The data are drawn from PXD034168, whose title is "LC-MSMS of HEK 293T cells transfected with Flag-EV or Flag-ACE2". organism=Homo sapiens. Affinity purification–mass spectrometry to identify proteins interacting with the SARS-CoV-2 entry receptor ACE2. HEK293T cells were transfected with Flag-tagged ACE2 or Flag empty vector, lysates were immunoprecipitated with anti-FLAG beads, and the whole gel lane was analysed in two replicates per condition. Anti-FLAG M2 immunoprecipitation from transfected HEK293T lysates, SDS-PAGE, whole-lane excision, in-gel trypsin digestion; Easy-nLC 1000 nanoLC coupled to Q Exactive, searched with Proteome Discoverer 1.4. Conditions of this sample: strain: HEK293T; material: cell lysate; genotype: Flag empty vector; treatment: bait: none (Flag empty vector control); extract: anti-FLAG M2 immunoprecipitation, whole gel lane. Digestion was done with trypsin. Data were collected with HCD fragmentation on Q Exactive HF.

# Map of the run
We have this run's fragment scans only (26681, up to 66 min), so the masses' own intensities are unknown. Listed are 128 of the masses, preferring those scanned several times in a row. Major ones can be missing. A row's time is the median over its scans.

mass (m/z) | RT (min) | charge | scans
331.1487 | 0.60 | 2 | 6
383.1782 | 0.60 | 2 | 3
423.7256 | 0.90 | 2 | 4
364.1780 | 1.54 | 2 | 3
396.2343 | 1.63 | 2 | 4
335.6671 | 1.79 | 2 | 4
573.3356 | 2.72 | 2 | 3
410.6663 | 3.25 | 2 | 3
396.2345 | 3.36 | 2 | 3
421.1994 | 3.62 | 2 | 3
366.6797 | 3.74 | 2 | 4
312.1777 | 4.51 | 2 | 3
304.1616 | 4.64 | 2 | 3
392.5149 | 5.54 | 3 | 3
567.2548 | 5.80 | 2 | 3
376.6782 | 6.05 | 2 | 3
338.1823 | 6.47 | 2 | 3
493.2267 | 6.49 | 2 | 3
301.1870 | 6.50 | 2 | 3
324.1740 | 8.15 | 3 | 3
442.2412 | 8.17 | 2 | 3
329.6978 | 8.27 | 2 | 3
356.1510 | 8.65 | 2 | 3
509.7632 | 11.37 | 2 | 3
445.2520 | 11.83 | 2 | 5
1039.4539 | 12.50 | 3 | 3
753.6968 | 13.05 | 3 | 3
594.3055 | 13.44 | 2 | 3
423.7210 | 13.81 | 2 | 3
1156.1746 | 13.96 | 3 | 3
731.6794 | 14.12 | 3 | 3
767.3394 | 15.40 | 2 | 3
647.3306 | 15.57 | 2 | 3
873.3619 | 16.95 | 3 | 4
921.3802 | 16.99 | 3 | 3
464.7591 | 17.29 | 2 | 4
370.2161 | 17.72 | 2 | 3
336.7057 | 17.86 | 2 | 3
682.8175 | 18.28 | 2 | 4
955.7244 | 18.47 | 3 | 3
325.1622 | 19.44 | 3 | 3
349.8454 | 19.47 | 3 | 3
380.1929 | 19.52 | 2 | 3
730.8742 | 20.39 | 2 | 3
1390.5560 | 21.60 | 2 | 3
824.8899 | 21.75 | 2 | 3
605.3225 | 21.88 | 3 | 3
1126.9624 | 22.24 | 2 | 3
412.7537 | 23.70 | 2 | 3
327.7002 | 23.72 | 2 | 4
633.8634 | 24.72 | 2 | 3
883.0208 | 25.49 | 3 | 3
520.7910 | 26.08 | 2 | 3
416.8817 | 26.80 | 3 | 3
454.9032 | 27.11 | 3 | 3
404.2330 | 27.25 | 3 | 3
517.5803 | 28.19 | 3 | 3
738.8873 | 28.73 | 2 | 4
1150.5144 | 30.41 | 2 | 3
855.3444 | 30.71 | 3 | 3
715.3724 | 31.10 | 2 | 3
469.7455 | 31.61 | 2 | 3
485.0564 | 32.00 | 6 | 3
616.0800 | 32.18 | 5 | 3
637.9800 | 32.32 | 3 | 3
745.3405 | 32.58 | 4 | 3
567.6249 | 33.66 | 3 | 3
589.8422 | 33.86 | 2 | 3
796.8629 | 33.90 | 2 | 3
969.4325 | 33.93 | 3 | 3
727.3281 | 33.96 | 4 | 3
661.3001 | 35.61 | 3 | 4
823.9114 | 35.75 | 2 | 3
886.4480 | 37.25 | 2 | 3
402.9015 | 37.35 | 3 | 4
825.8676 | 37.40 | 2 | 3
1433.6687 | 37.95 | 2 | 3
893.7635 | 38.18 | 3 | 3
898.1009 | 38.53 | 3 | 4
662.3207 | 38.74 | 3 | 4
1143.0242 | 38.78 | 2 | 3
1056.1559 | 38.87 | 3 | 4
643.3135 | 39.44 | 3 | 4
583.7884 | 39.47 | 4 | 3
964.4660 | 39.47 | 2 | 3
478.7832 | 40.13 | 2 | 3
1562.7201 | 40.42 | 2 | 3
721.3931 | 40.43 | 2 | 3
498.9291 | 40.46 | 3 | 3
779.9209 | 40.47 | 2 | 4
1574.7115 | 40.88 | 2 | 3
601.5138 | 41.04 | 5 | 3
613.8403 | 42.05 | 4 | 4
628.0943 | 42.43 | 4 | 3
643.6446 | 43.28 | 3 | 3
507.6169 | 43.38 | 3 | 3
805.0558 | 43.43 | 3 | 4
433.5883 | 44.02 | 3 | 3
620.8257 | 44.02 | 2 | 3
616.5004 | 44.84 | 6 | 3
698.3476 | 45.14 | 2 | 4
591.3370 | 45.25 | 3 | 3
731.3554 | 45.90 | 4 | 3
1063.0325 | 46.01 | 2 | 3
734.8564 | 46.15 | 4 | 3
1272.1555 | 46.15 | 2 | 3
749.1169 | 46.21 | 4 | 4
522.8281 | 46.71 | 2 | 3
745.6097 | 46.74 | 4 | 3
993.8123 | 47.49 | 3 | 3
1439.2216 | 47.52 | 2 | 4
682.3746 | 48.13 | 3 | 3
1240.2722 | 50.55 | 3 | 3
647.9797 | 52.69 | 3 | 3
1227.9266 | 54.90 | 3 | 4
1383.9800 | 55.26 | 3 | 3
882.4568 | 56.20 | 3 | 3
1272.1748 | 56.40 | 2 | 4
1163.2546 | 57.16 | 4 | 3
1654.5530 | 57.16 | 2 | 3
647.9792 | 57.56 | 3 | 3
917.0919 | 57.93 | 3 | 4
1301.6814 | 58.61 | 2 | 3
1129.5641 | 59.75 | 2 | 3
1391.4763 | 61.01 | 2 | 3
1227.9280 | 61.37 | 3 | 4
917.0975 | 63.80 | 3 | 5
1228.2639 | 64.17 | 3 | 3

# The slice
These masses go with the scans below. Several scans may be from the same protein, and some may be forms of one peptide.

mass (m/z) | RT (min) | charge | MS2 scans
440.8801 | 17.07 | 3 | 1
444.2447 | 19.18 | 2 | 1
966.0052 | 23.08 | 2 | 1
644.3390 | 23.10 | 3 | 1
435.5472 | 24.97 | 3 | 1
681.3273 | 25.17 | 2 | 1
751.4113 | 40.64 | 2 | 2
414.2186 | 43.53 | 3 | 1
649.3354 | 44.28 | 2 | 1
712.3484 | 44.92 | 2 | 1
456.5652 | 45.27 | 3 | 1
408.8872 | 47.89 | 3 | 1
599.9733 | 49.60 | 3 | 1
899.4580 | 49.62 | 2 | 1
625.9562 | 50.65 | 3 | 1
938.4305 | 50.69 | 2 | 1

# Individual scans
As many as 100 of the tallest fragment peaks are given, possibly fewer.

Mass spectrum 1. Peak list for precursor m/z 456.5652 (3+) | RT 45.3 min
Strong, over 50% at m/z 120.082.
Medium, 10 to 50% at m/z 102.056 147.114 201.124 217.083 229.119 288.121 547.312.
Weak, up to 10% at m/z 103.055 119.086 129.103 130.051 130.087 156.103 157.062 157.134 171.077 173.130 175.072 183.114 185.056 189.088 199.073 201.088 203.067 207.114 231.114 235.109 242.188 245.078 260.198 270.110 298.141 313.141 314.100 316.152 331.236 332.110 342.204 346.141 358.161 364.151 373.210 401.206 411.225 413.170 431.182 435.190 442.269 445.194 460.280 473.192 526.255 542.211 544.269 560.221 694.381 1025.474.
Possible sequences:
1. LDISDEFSEAIK picked at isotope +1 (almost certain)
Interpreted peaks: 102.06 -> imm(E) | 120.08 -> imm(F) | 129.10 -> y1-H2O | 130.09 -> y1-NH3 | 147.11 -> y1 | 175.07 -> internal-SD-CO | 185.06 -> internal-SD-H2O | 189.09 -> internal-SE-CO | 199.07 -> internal-SE-H2O | 201.09 -> internal-EA | 201.12 -> a2 | 203.07 -> internal-SD | 207.11 -> internal-FS-CO | 217.08 -> internal-SE | 229.12 -> b2 | 235.11 -> internal-FS | 242.19 -> y2-H2O | 245.08 -> internal-DE | 260.20 -> y2 | 270.11 -> internal-SEA-H2O | 288.12 -> internal-SEA | 298.14 -> internal-DIS-H2O | 314.10 -> internal-SDE-H2O | 316.15 -> internal-DIS | 331.24 -> y3 | 332.11 -> internal-SDE | 342.20 -> b3 | 346.14 -> internal-EFS-H2O | 364.15 -> internal-EFS | 401.21 -> internal-SEAI | 411.23 -> b4-H2O | 431.18 -> internal-DISD | 435.19 -> internal-FSEA | 442.27 -> y4-H2O | 445.19 -> internal-ISDE | 460.28 -> y4 | 526.26 -> b5-H2O | 544.27 -> b5 | 547.31 -> y5 | 694.38 -> y6

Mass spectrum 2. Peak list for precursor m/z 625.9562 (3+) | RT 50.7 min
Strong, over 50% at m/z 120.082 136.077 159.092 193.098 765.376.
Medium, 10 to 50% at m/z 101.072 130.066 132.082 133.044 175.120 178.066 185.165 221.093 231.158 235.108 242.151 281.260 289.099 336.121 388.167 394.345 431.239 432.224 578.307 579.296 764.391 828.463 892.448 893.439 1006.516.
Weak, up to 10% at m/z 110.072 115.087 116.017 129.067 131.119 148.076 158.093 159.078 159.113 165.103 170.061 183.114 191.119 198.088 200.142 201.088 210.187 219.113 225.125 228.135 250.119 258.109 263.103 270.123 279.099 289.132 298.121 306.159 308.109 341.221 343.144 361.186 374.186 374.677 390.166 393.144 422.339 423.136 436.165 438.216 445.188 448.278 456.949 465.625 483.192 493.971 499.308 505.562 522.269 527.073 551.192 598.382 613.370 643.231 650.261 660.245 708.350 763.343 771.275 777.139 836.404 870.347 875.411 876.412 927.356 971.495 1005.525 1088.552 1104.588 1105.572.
Possible sequences:
1. GYDFC[+57.0215]QVLQWFAE[+57.0215]R (highly likely)
Interpreted peaks: 101.07 -> imm(Q) | 120.08 -> imm(F) | 133.04 -> imm(C(cam)) | 136.08 -> imm(Y) | 158.09 -> y1-NH3 | 159.09 -> imm(W) | 175.12 -> y1 | 191.12 -> internal-FA-CO | 193.10 -> a2 | 200.14 -> internal-QV-CO | 219.11 -> internal-FA | 221.09 -> b2 | 228.14 -> internal-QV | 235.11 -> internal-DF-CO | 242.15 -> internal-LQ | 258.11 -> internal-AE[+57.0215] | 263.10 -> internal-DF | 279.10 -> internal-YD | 289.10 -> internal-C[+57.0215]Q | 308.11 -> internal-FC[+57.0215] | 336.12 -> b3 | 341.22 -> internal-QVL | 361.19 -> y2 | 374.19 -> y5-H2O^2 | 374.68 -> y5-NH3^2 | 388.17 -> internal-C[+57.0215]QV | 423.14 -> internal-DFC[+57.0215] | 432.22 -> y3 | 436.17 -> internal-FC[+57.0215]Q | 438.22 -> y6-H2O^2 | 483.19 -> b4 | 551.19 -> internal-DFC[+57.0215]Q | 579.30 -> y4 | 643.23 -> b5 | 765.38 -> y5 | 771.28 -> b6 | 870.35 -> b7 | 875.41 -> y6-H2O | 876.41 -> y6-NH3 | 893.44 -> y6 | 1006.52 -> y7 | 1088.55 -> y8-NH3 | 1105.57 -> y8

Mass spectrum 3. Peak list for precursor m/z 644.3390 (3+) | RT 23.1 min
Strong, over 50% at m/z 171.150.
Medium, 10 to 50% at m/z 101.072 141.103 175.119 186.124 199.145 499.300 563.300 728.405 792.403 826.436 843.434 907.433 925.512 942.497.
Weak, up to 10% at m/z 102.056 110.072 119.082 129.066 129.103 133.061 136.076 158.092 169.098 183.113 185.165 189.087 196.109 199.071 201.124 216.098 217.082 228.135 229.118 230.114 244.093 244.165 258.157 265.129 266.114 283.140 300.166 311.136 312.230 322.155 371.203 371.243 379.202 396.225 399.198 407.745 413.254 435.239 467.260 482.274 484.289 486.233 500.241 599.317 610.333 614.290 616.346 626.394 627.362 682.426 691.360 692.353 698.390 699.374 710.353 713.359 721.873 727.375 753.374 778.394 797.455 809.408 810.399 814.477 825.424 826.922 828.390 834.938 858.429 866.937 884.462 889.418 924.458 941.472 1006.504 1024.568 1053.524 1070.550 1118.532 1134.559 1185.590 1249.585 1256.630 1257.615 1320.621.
Possible sequences:
1. VVLNK[+57.0215]ADQVDTQQLM[+15.9949]R (highly likely)
Interpreted peaks: 101.07 -> imm(Q) | 158.09 -> y1-NH3 | 171.15 -> a2 | 175.12 -> y1 | 189.09 -> internal-DT-CO | 199.07 -> internal-DT-H2O | 199.15 -> b2 | 216.10 -> internal-DQ-CO | 217.08 -> internal-DT | 228.14 -> internal-LN | 230.11 -> internal-TQ | 244.09 -> internal-DQ | 258.16 -> y2-CH4SO | 300.17 -> internal-NK[+57.0215] | 312.23 -> b3 | 322.16 -> y2 | 371.20 -> internal-NK[+57.0215]A | 371.24 -> y3-CH4SO | 413.25 -> internal-LNK[+57.0215] | 435.24 -> y3 | 484.29 -> internal-LNK[+57.0215]A | 486.23 -> internal-NK[+57.0215]AD | 499.30 -> y4-CH4SO | 563.30 -> y4 | 627.36 -> y5-CH4SO | 682.43 -> b6 | 691.36 -> y5 | 728.41 -> y6-CH4SO | 753.37 -> y12^2 | 778.39 -> y13-CH4SO^2 | 792.40 -> y6 | 797.46 -> b7 | 810.40 -> y13^2 | 834.94 -> y14-CH4SO^2 | 843.43 -> y7-CH4SO | 858.43 -> y14-NH3^2 | 866.94 -> y14^2 | 889.42 -> y7-H2O | 907.43 -> y7 | 925.51 -> b8 | 942.50 -> y8-CH4SO | 1006.50 -> y8 | 1134.56 -> y9 | 1185.59 -> y10-CH4SO | 1249.59 -> y10 | 1256.63 -> y11-CH4SO | 1320.62 -> y11

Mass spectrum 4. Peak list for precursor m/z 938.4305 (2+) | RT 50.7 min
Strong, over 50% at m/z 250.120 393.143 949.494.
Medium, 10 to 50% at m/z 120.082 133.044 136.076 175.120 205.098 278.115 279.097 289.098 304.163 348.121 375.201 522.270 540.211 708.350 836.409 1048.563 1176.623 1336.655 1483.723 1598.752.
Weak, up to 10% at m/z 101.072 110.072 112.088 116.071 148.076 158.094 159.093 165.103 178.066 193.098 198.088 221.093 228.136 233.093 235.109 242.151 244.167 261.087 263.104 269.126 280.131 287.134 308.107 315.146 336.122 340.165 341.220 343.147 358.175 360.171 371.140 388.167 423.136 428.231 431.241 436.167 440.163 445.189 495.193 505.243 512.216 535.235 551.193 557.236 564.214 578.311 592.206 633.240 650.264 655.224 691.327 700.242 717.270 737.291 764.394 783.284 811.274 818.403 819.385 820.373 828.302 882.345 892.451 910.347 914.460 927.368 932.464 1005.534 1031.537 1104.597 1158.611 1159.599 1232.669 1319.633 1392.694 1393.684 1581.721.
Possible sequences:
1. [+57.0215]-GYDFC[+57.0215]QVLQWFAER (more likely than not)
Interpreted peaks: 101.07 -> imm(Q) | 112.09 -> imm(R-NH3) | 120.08 -> imm(F) | 133.04 -> imm(C(cam)) | 136.08 -> imm(Y) | 158.09 -> y1-NH3 | 159.09 -> imm(W) | 175.12 -> y1 | 228.14 -> internal-QV | 235.11 -> internal-DF-CO | 242.15 -> internal-LQ | 250.12 -> a2 | 263.10 -> internal-DF | 278.12 -> b2 | 279.10 -> internal-YD | 287.13 -> y2-NH3 | 289.10 -> internal-C[+57.0215]Q | 304.16 -> y2 | 308.11 -> internal-FC[+57.0215] | 315.15 -> internal-QW | 341.22 -> internal-QVL | 358.18 -> y3-NH3 | 375.20 -> y3 | 388.17 -> internal-C[+57.0215]QV | 393.14 -> b3 | 423.14 -> internal-DFC[+57.0215] | 428.23 -> internal-LQW | 436.17 -> internal-FC[+57.0215]Q | 505.24 -> y4-NH3 | 512.22 -> a4 | 522.27 -> y4 | 535.24 -> internal-FC[+57.0215]QV | 540.21 -> b4 | 551.19 -> internal-DFC[+57.0215]Q | 691.33 -> y5-NH3 | 700.24 -> b5 | 708.35 -> y5 | 811.27 -> b6-NH3 | 818.40 -> y6-H2O | 819.39 -> y6-NH3 | 828.30 -> b6 | 836.41 -> y6 | 910.35 -> b7-NH3 | 927.37 -> b7 | 932.46 -> y7-NH3 | 949.49 -> y7 | 1031.54 -> y8-NH3 | 1048.56 -> y8 | 1158.61 -> y9-H2O | 1159.60 -> y9-NH3 | 1176.62 -> y9 | 1319.63 -> y10-NH3 | 1336.66 -> y10 | 1483.72 -> y11 | 1581.72 -> y12-NH3 | 1598.75 -> y12

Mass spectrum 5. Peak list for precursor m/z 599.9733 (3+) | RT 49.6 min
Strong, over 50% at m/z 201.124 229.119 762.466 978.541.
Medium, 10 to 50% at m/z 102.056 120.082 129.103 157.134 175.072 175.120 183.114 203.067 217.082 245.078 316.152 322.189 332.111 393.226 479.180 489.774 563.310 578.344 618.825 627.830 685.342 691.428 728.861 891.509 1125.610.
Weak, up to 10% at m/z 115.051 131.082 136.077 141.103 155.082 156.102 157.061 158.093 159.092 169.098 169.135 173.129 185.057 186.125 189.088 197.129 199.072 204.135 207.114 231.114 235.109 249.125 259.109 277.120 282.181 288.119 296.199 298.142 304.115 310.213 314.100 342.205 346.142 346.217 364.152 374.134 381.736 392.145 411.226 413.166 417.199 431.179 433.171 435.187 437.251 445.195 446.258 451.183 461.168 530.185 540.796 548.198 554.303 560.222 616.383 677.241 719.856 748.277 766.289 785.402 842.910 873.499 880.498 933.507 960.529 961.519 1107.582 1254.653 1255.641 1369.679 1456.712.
Possible sequences:
1. LDISDEFSEAIK[+57.0215]AFR (highly likely)
Interpreted peaks: 102.06 -> imm(E) | 120.08 -> imm(F) | 158.09 -> y1-NH3 | 175.07 -> internal-SD-CO | 175.12 -> y1 | 185.06 -> internal-SD-H2O | 189.09 -> internal-SE-CO | 199.07 -> internal-SE-H2O | 201.12 -> a2 | 203.07 -> internal-SD | 207.11 -> internal-FS-CO | 217.08 -> internal-SE | 229.12 -> b2 | 235.11 -> internal-FS | 245.08 -> internal-DE | 249.13 -> internal-EF-CO | 259.11 -> internal-EF-H2O | 277.12 -> internal-EF | 288.12 -> internal-SEA | 298.14 -> internal-DIS-H2O | 314.10 -> internal-SDE-H2O | 316.15 -> internal-DIS | 322.19 -> y2 | 332.11 -> internal-SDE | 342.21 -> b3 | 346.14 -> internal-EFS-H2O | 346.22 -> y5^2 | 364.15 -> internal-EFS | 374.13 -> internal-DEF-H2O | 381.74 -> y6^2 | 392.15 -> internal-DEF | 393.23 -> y3 | 411.23 -> b4-H2O | 431.18 -> internal-DISD | 435.19 -> internal-FSEA | 437.25 -> y7-H2O^2 | 445.20 -> internal-ISDE | 446.26 -> y7^2 | 479.18 -> internal-SDEF | 489.77 -> y8^2 | 554.30 -> y9-H2O^2 | 563.31 -> y9^2 | 578.34 -> y4 | 618.83 -> y10-H2O^2 | 627.83 -> y10^2 | 685.34 -> y11^2 | 691.43 -> y5 | 719.86 -> y12-H2O^2 | 728.86 -> y12^2 | 762.47 -> y6 | 785.40 -> y13^2 | 842.91 -> y14^2 | 873.50 -> y7-H2O | 891.51 -> y7 | 960.53 -> y8-H2O | 961.52 -> y8-NH3 | 978.54 -> y8 | 1125.61 -> y9 | 1254.65 -> y10 | 1369.68 -> y11 | 1456.71 -> y12

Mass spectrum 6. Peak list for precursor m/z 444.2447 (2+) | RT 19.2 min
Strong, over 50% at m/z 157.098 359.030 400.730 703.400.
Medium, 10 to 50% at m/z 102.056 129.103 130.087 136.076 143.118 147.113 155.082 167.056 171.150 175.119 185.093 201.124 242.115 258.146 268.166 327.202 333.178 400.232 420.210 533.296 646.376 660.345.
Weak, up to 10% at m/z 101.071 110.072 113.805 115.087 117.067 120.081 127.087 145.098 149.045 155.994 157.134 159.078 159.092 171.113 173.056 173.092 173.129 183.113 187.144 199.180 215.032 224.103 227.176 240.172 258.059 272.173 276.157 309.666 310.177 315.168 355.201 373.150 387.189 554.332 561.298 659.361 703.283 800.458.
Possible sequences:
1. SPGILSGEK (almost certain)
Interpreted peaks: 102.06 -> imm(E) | 127.09 -> internal-PG-CO | 129.10 -> y1-H2O | 130.09 -> y1-NH3 | 143.12 -> internal-GI-CO | 147.11 -> y1 | 155.08 -> internal-PG | 157.10 -> a2 | 171.11 -> internal-GI | 173.13 -> internal-LS-CO | 183.11 -> internal-LS-H2O | 185.09 -> b2 | 199.18 -> internal-IL-CO | 201.12 -> internal-LS | 224.10 -> b3-H2O | 227.18 -> internal-IL | 242.12 -> b3 | 258.15 -> y2-H2O | 268.17 -> internal-PGI | 276.16 -> y2 | 315.17 -> y3-H2O | 327.20 -> a4 | 333.18 -> y3 | 355.20 -> b4 | 387.19 -> internal-LSGE | 400.73 -> y8^2 | 420.21 -> y4 | 533.30 -> y5 | 646.38 -> y6 | 703.40 -> y7 | 800.46 -> y8

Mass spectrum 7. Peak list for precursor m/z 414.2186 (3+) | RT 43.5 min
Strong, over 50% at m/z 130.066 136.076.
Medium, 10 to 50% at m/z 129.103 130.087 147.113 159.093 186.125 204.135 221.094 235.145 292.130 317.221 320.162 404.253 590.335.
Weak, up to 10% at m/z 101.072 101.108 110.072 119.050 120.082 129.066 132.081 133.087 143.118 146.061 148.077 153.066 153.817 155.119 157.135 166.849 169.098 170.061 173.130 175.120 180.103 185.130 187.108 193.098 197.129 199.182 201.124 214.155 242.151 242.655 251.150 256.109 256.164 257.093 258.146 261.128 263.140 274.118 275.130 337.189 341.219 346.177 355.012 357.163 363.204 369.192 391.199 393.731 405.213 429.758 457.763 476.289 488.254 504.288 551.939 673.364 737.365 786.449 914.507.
Possible sequences:
1. VYGALM[+15.9949]WSLGK (almost certain)
Interpreted peaks: 101.07 -> internal-GA-CO | 101.11 -> imm(K) | 129.07 -> internal-GA | 129.10 -> y1-H2O | 130.09 -> y1-NH3 | 136.08 -> imm(Y) | 147.11 -> y1 | 157.14 -> internal-AL-CO | 159.09 -> imm(W) | 173.13 -> internal-SL-CO | 185.13 -> internal-AL | 186.13 -> y2-H2O | 187.11 -> y2-NH3 | 193.10 -> internal-YG-CO | 201.12 -> internal-SL | 204.14 -> y2 | 221.09 -> internal-YG | 235.15 -> a2 | 242.15 -> internal-GAL | 256.11 -> internal-WS-H2O | 258.15 -> internal-SLG | 261.13 -> internal-LM[+15.9949] | 263.14 -> b2 | 274.12 -> internal-WS | 292.13 -> internal-YGA | 317.22 -> y3 | 320.16 -> b3 | 337.19 -> y6-CH4SO^2 | 363.20 -> a4 | 369.19 -> y6^2 | 391.20 -> b4 | 404.25 -> y4 | 405.21 -> internal-YGAL | 476.29 -> a5 | 504.29 -> b5 | 590.34 -> y5 | 737.37 -> y6 | 786.45 -> y7-CH4SO

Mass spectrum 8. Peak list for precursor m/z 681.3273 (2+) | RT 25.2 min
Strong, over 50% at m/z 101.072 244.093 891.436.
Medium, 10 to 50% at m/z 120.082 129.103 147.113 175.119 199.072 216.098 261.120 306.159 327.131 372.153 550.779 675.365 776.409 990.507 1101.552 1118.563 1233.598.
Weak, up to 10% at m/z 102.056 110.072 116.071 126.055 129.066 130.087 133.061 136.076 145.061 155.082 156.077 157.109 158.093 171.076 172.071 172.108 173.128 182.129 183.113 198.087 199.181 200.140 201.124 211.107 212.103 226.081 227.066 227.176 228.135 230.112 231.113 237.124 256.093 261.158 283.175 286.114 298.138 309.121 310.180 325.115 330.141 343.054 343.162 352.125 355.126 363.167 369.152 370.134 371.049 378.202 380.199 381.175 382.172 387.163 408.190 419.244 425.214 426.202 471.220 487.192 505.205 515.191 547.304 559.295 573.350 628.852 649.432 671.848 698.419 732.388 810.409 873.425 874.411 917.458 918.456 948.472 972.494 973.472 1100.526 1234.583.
Possible sequences:
1. [+57.0215]-ADQVDTQQLMR (more likely than not)
Interpreted peaks: 101.07 -> a1 | 129.07 -> b1 | 157.11 -> y1-H2O | 158.09 -> y1-NH3 | 175.12 -> y1 | 200.14 -> internal-QV-CO | 212.10 -> internal-TQ-H2O | 216.10 -> a2 | 226.08 -> b2-H2O | 228.14 -> internal-QV | 230.11 -> internal-TQ | 244.09 -> b2 | 306.16 -> y2 | 343.16 -> internal-DQV | 355.13 -> b3-NH3 | 372.15 -> b3 | 380.20 -> y6-NH3^2 | 419.24 -> y3 | 471.22 -> b4 | 547.30 -> y4 | 550.78 -> y9-H2O^2 | 675.37 -> y5 | 776.41 -> y6 | 873.43 -> y7-H2O | 874.41 -> y7-NH3 | 891.44 -> y7 | 972.49 -> y8-H2O | 973.47 -> y8-NH3 | 990.51 -> y8 | 1118.56 -> y9 | 1233.60 -> y10

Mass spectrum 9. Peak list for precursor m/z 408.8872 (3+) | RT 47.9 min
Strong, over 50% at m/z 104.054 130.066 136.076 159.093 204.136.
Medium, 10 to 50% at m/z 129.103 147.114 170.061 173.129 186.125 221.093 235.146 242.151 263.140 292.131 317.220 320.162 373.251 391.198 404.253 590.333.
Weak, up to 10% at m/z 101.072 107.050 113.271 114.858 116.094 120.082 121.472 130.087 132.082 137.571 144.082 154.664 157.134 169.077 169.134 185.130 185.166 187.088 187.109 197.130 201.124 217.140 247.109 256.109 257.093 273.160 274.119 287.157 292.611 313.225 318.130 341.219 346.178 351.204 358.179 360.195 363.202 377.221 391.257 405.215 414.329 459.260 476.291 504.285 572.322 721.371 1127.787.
Relative to scan 7, this peptide measures about 15.99 Da lighter. The peaks in common include that scan's b3, b4, b5, y1, y2, y3, y4 and y5. Moved by the same mass: scan 7's y6 to 721.37.
Possible sequences:
1. VYGALMWSLGK (almost certain)
Interpreted peaks: 104.05 -> imm(M) | 129.10 -> y1-H2O | 130.09 -> y1-NH3 | 136.08 -> imm(Y) | 147.11 -> y1 | 157.13 -> internal-AL-CO | 159.09 -> imm(W) | 173.13 -> internal-SL-CO | 185.13 -> internal-AL | 186.13 -> y2-H2O | 187.11 -> y2-NH3 | 201.12 -> internal-SL | 204.14 -> y2 | 221.09 -> internal-YG | 235.15 -> a2 | 242.15 -> internal-GAL | 256.11 -> internal-WS-H2O | 263.14 -> b2 | 274.12 -> internal-WS | 287.16 -> y5-NH3^2 | 292.13 -> internal-YGA | 317.22 -> y3 | 318.13 -> internal-MW | 320.16 -> b3 | 363.20 -> a4 | 391.20 -> b4 | 404.25 -> y4 | 405.22 -> internal-YGAL | 476.29 -> a5 | 504.29 -> b5 | 572.32 -> y5-H2O | 590.33 -> y5 | 721.37 -> y6

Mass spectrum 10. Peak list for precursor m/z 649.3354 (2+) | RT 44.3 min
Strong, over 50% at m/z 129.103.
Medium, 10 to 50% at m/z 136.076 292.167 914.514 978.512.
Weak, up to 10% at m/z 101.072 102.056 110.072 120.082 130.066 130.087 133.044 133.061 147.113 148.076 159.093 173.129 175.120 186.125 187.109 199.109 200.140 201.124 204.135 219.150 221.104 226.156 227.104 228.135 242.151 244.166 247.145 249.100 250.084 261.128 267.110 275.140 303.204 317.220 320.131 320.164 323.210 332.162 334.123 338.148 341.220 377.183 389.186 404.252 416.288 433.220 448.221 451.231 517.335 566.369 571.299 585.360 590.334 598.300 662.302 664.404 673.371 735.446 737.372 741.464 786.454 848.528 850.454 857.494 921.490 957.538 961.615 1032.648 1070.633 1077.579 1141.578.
Against scan 7, this peptide measures about 57.02 Da heavier. Shared peaks include that scan's y1, y2, y3, y4, y5 and y6. Shifted by that mass: scan 7's b2 to 320.16, b3 to 377.18, b4 to 448.22.
Possible sequences:
1. [+57.0215]-VYGALM[+15.9949]WSLGK (highly likely)
Interpreted peaks: 129.10 -> a1 | 130.09 -> y1-NH3 | 136.08 -> imm(Y) | 147.11 -> y1 | 159.09 -> imm(W) | 173.13 -> internal-SL-CO | 186.13 -> y2-H2O | 187.11 -> y2-NH3 | 201.12 -> internal-SL | 204.14 -> y2 | 242.15 -> internal-GAL | 261.13 -> internal-LM[+15.9949] | 292.17 -> a2 | 317.22 -> y3 | 320.16 -> b2 | 334.12 -> internal-M[+15.9949]W | 377.18 -> b3 | 389.19 -> internal-GALM[+15.9949] | 404.25 -> y4 | 448.22 -> b4 | 590.33 -> y5 | 673.37 -> y6-CH4SO | 737.37 -> y6 | 786.45 -> y7-CH4SO | 850.45 -> y7 | 857.49 -> y8-CH4SO | 914.51 -> y9-CH4SO | 921.49 -> y8 | 978.51 -> y9 | 1077.58 -> y10-CH4SO | 1141.58 -> y10

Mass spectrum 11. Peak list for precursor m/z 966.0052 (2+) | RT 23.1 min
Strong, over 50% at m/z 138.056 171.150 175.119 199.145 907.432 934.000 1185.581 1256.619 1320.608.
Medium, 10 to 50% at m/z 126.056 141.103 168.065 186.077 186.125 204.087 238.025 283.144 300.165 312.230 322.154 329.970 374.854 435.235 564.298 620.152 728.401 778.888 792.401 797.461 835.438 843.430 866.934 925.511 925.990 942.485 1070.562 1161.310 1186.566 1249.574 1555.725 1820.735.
The same neutral mass as scan 3, at another charge and at about the same time. The peaks in common include that scan's y1, y2, y3, y6, y7, y10, y11 and y14^2.
Possible sequences:
1. VVLNK[+57.0215]ADQVDTQQLM[+15.9949]R (more likely than not)
Interpreted peaks: 171.15 -> a2 | 175.12 -> y1 | 199.15 -> b2 | 312.23 -> b3 | 322.15 -> y2 | 435.24 -> y3 | 728.40 -> y6-CH4SO | 792.40 -> y6 | 797.46 -> b7 | 843.43 -> y7-CH4SO | 866.93 -> y14^2 | 907.43 -> y7 | 925.51 -> b8 | 934.00 -> p-CH4SO^2 | 1070.56 -> y9-CH4SO | 1185.58 -> y10-CH4SO | 1249.57 -> y10 | 1256.62 -> y11-CH4SO | 1320.61 -> y11

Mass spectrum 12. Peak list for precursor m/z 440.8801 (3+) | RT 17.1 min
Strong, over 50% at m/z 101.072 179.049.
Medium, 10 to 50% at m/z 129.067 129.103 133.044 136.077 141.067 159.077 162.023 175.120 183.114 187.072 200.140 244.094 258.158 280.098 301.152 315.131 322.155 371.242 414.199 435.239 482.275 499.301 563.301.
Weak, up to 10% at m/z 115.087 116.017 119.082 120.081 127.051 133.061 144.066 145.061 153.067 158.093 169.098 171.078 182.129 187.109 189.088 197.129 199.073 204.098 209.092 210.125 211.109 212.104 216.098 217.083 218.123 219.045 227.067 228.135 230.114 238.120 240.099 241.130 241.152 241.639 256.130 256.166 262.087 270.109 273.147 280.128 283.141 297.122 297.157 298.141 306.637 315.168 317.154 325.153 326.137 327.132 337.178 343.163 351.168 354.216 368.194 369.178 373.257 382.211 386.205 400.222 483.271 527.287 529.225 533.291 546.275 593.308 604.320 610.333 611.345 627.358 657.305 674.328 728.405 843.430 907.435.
Compared with scan 3, the neutral mass is about 610.38 Da lighter. The peaks in common include scan 3's y1, y2, y3, y4 and y7. Shifted by that mass: that scan's b7 to 187.07 (b2 here), b8 to 315.13 (b3 here).
Possible sequences:
1. ADQVDTQQLM[+15.9949]R (almost certain)
Interpreted peaks: 101.07 -> imm(Q) | 153.07 -> y2-NH3^2 | 158.09 -> y1-NH3 | 159.08 -> a2 | 175.12 -> y1 | 187.07 -> b2 | 218.12 -> y3^2 | 258.16 -> y2-CH4SO | 297.12 -> b3-H2O | 315.13 -> b3 | 322.16 -> y2 | 343.16 -> internal-DQV | 371.24 -> y3-CH4SO | 386.21 -> a4 | 414.20 -> b4 | 435.24 -> y3 | 499.30 -> y4-CH4SO | 529.23 -> b5 | 546.28 -> y4-NH3 | 563.30 -> y4 | 627.36 -> y5-CH4SO | 674.33 -> y5-NH3 | 728.41 -> y6-CH4SO | 843.43 -> y7-CH4SO | 907.44 -> y7

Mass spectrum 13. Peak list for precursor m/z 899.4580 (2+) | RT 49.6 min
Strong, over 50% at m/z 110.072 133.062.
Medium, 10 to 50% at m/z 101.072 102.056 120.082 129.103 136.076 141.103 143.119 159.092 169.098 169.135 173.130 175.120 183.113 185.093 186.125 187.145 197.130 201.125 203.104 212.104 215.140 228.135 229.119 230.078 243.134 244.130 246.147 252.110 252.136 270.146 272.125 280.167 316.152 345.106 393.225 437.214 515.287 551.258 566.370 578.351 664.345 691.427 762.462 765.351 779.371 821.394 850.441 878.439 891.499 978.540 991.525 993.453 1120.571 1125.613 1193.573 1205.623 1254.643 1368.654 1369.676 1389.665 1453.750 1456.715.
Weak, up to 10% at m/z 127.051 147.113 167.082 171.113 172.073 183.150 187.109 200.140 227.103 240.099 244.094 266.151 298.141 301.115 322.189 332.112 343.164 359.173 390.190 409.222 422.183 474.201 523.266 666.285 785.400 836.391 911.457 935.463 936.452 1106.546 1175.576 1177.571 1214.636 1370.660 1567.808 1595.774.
The same neutral mass as scan 5, in a different charge state and at about the same time. Recurring here: that scan's y6, y7, y8, y9, y10, y11, y12 and y13^2.
Possible sequences:
1. LDISDEFSEAIK[+57.0215]AFR (highly likely)
Interpreted peaks: 102.06 -> imm(E) | 120.08 -> imm(F) | 175.12 -> y1 | 201.13 -> a2 | 229.12 -> b2 | 322.19 -> y2 | 393.23 -> y3 | 578.35 -> y4 | 691.43 -> y5 | 762.46 -> y6 | 785.40 -> y13^2 | 891.50 -> y7 | 978.54 -> y8 | 1125.61 -> y9 | 1254.64 -> y10 | 1369.68 -> y11 | 1456.72 -> y12

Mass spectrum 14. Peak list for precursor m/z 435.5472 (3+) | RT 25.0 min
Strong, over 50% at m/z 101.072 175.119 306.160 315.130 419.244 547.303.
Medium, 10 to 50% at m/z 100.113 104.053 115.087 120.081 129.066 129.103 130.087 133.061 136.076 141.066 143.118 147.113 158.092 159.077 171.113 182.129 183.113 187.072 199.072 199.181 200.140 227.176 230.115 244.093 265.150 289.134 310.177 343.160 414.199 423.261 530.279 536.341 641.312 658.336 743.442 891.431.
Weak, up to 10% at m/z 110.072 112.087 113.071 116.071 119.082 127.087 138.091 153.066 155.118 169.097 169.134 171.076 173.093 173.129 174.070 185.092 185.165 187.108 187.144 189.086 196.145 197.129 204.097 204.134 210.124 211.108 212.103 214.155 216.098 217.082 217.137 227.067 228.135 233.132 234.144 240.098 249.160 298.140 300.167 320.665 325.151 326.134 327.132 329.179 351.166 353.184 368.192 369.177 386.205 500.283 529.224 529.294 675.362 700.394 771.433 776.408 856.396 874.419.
Against scan 12, the neutral mass is about 16.00 Da lighter. Shared peaks include that scan's b2, b3, b4, b5 and y1. Shifted by that mass, divided by the ion's charge: scan 12's y2 to 306.16, y3 to 419.24, y3^2 to 210.12, y4 to 547.30, y7 to 891.43.
Possible sequences:
1. ADQVDTQQLMR (almost certain)
Interpreted peaks: 101.07 -> imm(Q) | 104.05 -> imm(M) | 112.09 -> imm(R-NH3) | 158.09 -> y1-NH3 | 159.08 -> a2 | 175.12 -> y1 | 187.07 -> b2 | 210.12 -> y3^2 | 289.13 -> y2-NH3 | 306.16 -> y2 | 315.13 -> b3 | 343.16 -> internal-DQV | 386.21 -> a4 | 414.20 -> b4 | 419.24 -> y3 | 529.22 -> b5 | 529.29 -> y4-H2O | 530.28 -> y4-NH3 | 547.30 -> y4 | 658.34 -> y5-NH3 | 675.36 -> y5 | 776.41 -> y6 | 891.43 -> y7

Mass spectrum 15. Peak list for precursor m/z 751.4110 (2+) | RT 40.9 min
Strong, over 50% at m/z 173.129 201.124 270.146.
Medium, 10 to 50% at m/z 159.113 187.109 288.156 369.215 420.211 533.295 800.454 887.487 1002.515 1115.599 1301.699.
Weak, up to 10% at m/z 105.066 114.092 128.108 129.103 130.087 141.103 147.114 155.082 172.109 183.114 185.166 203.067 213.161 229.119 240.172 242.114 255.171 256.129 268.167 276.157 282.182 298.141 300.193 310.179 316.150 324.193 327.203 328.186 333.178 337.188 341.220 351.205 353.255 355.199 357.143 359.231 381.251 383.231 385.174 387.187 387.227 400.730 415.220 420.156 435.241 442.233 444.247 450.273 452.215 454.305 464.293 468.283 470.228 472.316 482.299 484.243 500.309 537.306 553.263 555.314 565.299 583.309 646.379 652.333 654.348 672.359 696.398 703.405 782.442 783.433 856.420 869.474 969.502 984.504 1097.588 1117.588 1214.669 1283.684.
Relative to scan 6, the neutral mass is about 614.33 Da heavier. Shared peaks include that scan's y2, y3, y4, y5, y6, y7, y8 and y8^2.
Possible sequences:
1. SISVIDSPGILSGEK (almost certain)
Interpreted peaks: 129.10 -> y1-H2O | 130.09 -> y1-NH3 | 147.11 -> y1 | 155.08 -> internal-PG | 159.11 -> internal-SV-CO | 173.13 -> a2 | 183.11 -> b2-H2O | 185.17 -> internal-VI-CO | 187.11 -> internal-SV | 201.12 -> b2 | 203.07 -> internal-DS | 213.16 -> internal-VI | 229.12 -> internal-ID | 242.11 -> internal-SPG | 268.17 -> internal-PGI | 270.15 -> b3-H2O | 276.16 -> y2 | 282.18 -> internal-ISV-H2O | 288.16 -> b3 | 300.19 -> internal-ISV | 316.15 -> y3-NH3 | 328.19 -> internal-VID | 333.18 -> y3 | 355.20 -> internal-SPGI | 357.14 -> internal-DSPG | 359.23 -> a4 | 369.22 -> b4-H2O | 381.25 -> internal-PGIL | 387.19 -> internal-LSGE | 387.23 -> b4 | 400.73 -> y8^2 | 415.22 -> internal-SVID | 420.21 -> y4 | 435.24 -> y9-H2O^2 | 444.25 -> y9^2 | 468.28 -> internal-PGILS | 472.32 -> a5 | 482.30 -> b5-H2O | 500.31 -> b5 | 533.30 -> y5 | 646.38 -> y6 | 703.41 -> y7 | 782.44 -> y8-H2O | 783.43 -> y8-NH3 | 800.45 -> y8 | 869.47 -> y9-H2O | 887.49 -> y9 | 984.50 -> y10-H2O | 1002.52 -> y10 | 1097.59 -> y11-H2O | 1115.60 -> y11 | 1214.67 -> y12 | 1283.68 -> y13-H2O | 1301.70 -> y13

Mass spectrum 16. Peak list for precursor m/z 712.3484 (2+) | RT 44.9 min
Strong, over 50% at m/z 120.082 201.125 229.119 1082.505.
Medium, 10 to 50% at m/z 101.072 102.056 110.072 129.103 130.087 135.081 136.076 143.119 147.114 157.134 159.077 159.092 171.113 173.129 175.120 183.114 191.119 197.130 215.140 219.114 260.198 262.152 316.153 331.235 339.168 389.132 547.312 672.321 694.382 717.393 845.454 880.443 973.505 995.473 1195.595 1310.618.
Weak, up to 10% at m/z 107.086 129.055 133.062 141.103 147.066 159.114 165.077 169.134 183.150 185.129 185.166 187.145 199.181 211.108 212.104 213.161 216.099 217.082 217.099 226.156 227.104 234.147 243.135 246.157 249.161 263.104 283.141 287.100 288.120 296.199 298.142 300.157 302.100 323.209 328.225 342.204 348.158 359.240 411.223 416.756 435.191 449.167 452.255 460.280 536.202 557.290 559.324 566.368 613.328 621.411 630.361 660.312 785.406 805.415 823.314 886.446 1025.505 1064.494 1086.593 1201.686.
Against scan 5, this peptide measures about 374.22 Da lighter. Recurring here: scan 5's b2 and b3. Moved by the same mass: that scan's y10 to 880.44 (y7 here), y11 to 995.47 (y8 here), y12 to 1082.51 (y9 here).
Possible sequences:
1. LDISDE[+57.0215]FSEAIK (more likely than not)
2. LDISD[+57.0215]EFSEAIK (less likely)
Localization is not certain.
Interpreted peaks (first sequence): 102.06 -> imm(E) | 120.08 -> imm(F) | 129.10 -> y1-H2O | 130.09 -> y1-NH3 | 147.11 -> y1 | 157.13 -> internal-AI-CO | 185.13 -> internal-AI | 201.13 -> a2 | 211.11 -> b2-H2O | 217.08 -> internal-SE | 229.12 -> b2 | 260.20 -> y2 | 288.12 -> internal-SEA | 298.14 -> internal-DIS-H2O | 302.10 -> internal-DE[+57.0215] | 316.15 -> internal-DIS | 331.24 -> y3 | 342.20 -> b3 | 389.13 -> internal-SDE[+57.0215] | 411.22 -> b4-H2O | 435.19 -> internal-FSEA | 449.17 -> internal-DE[+57.0215]F | 460.28 -> y4 | 536.20 -> internal-SDE[+57.0215]F | 547.31 -> y5 | 694.38 -> y6 | 880.44 -> y7 | 995.47 -> y8 | 1064.49 -> y9-H2O | 1082.51 -> y9 | 1195.60 -> y10 | 1310.62 -> y11

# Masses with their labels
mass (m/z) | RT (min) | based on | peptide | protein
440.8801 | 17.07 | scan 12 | ADQVDTQQLM[+15.9949]R | EHD4
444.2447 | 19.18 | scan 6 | SPGILSGEK | EHD4
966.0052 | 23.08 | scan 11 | VVLNK[+57.0215]ADQVDTQQLM[+15.9949]R (uncertain) | EHD4, if the peptide is right
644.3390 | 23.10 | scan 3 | VVLNK[+57.0215]ADQVDTQQLM[+15.9949]R | EHD4
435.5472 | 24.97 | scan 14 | ADQVDTQQLMR | EHD4
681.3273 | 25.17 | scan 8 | [+57.0215]-ADQVDTQQLMR (uncertain) | EHD4, if the peptide is right
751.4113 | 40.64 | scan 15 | SISVIDSPGILSGEK | EHD4
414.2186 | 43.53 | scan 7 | VYGALM[+15.9949]WSLGK | EHD4 (or a close relative)
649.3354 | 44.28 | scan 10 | [+57.0215]-VYGALM[+15.9949]WSLGK | EHD4 (or a close relative)
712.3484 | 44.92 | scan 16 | LDISDE[+57.0215]FSEAIK (uncertain) | EHD4, if the peptide is right
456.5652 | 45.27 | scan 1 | LDISDEFSEAIK picked at isotope +1 | EHD4
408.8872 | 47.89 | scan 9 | VYGALMWSLGK | EHD4 (or a close relative)
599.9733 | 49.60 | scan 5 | LDISDEFSEAIK[+57.0215]AFR | EHD4
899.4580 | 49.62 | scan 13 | LDISDEFSEAIK[+57.0215]AFR | EHD4
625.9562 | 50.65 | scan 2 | GYDFC[+57.0215]QVLQWFAE[+57.0215]R | EHD4
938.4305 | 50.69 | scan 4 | [+57.0215]-GYDFC[+57.0215]QVLQWFAER (uncertain) | EHD4, if the peptide is right

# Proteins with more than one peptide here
- Scans 1, 2, 3, 5, 6, 7, 9, 10, 12, 13, 14 and 15: 8 peptides of EH domain-containing protein 4 (EHD4, Q9H223). These scans cover residues 151-165, 171-184, 197-211 and 219-245 of its 541 residues. 1 of the peptides could also come from a close relative. Scans 4, 8, 11 and 16 may belong here too.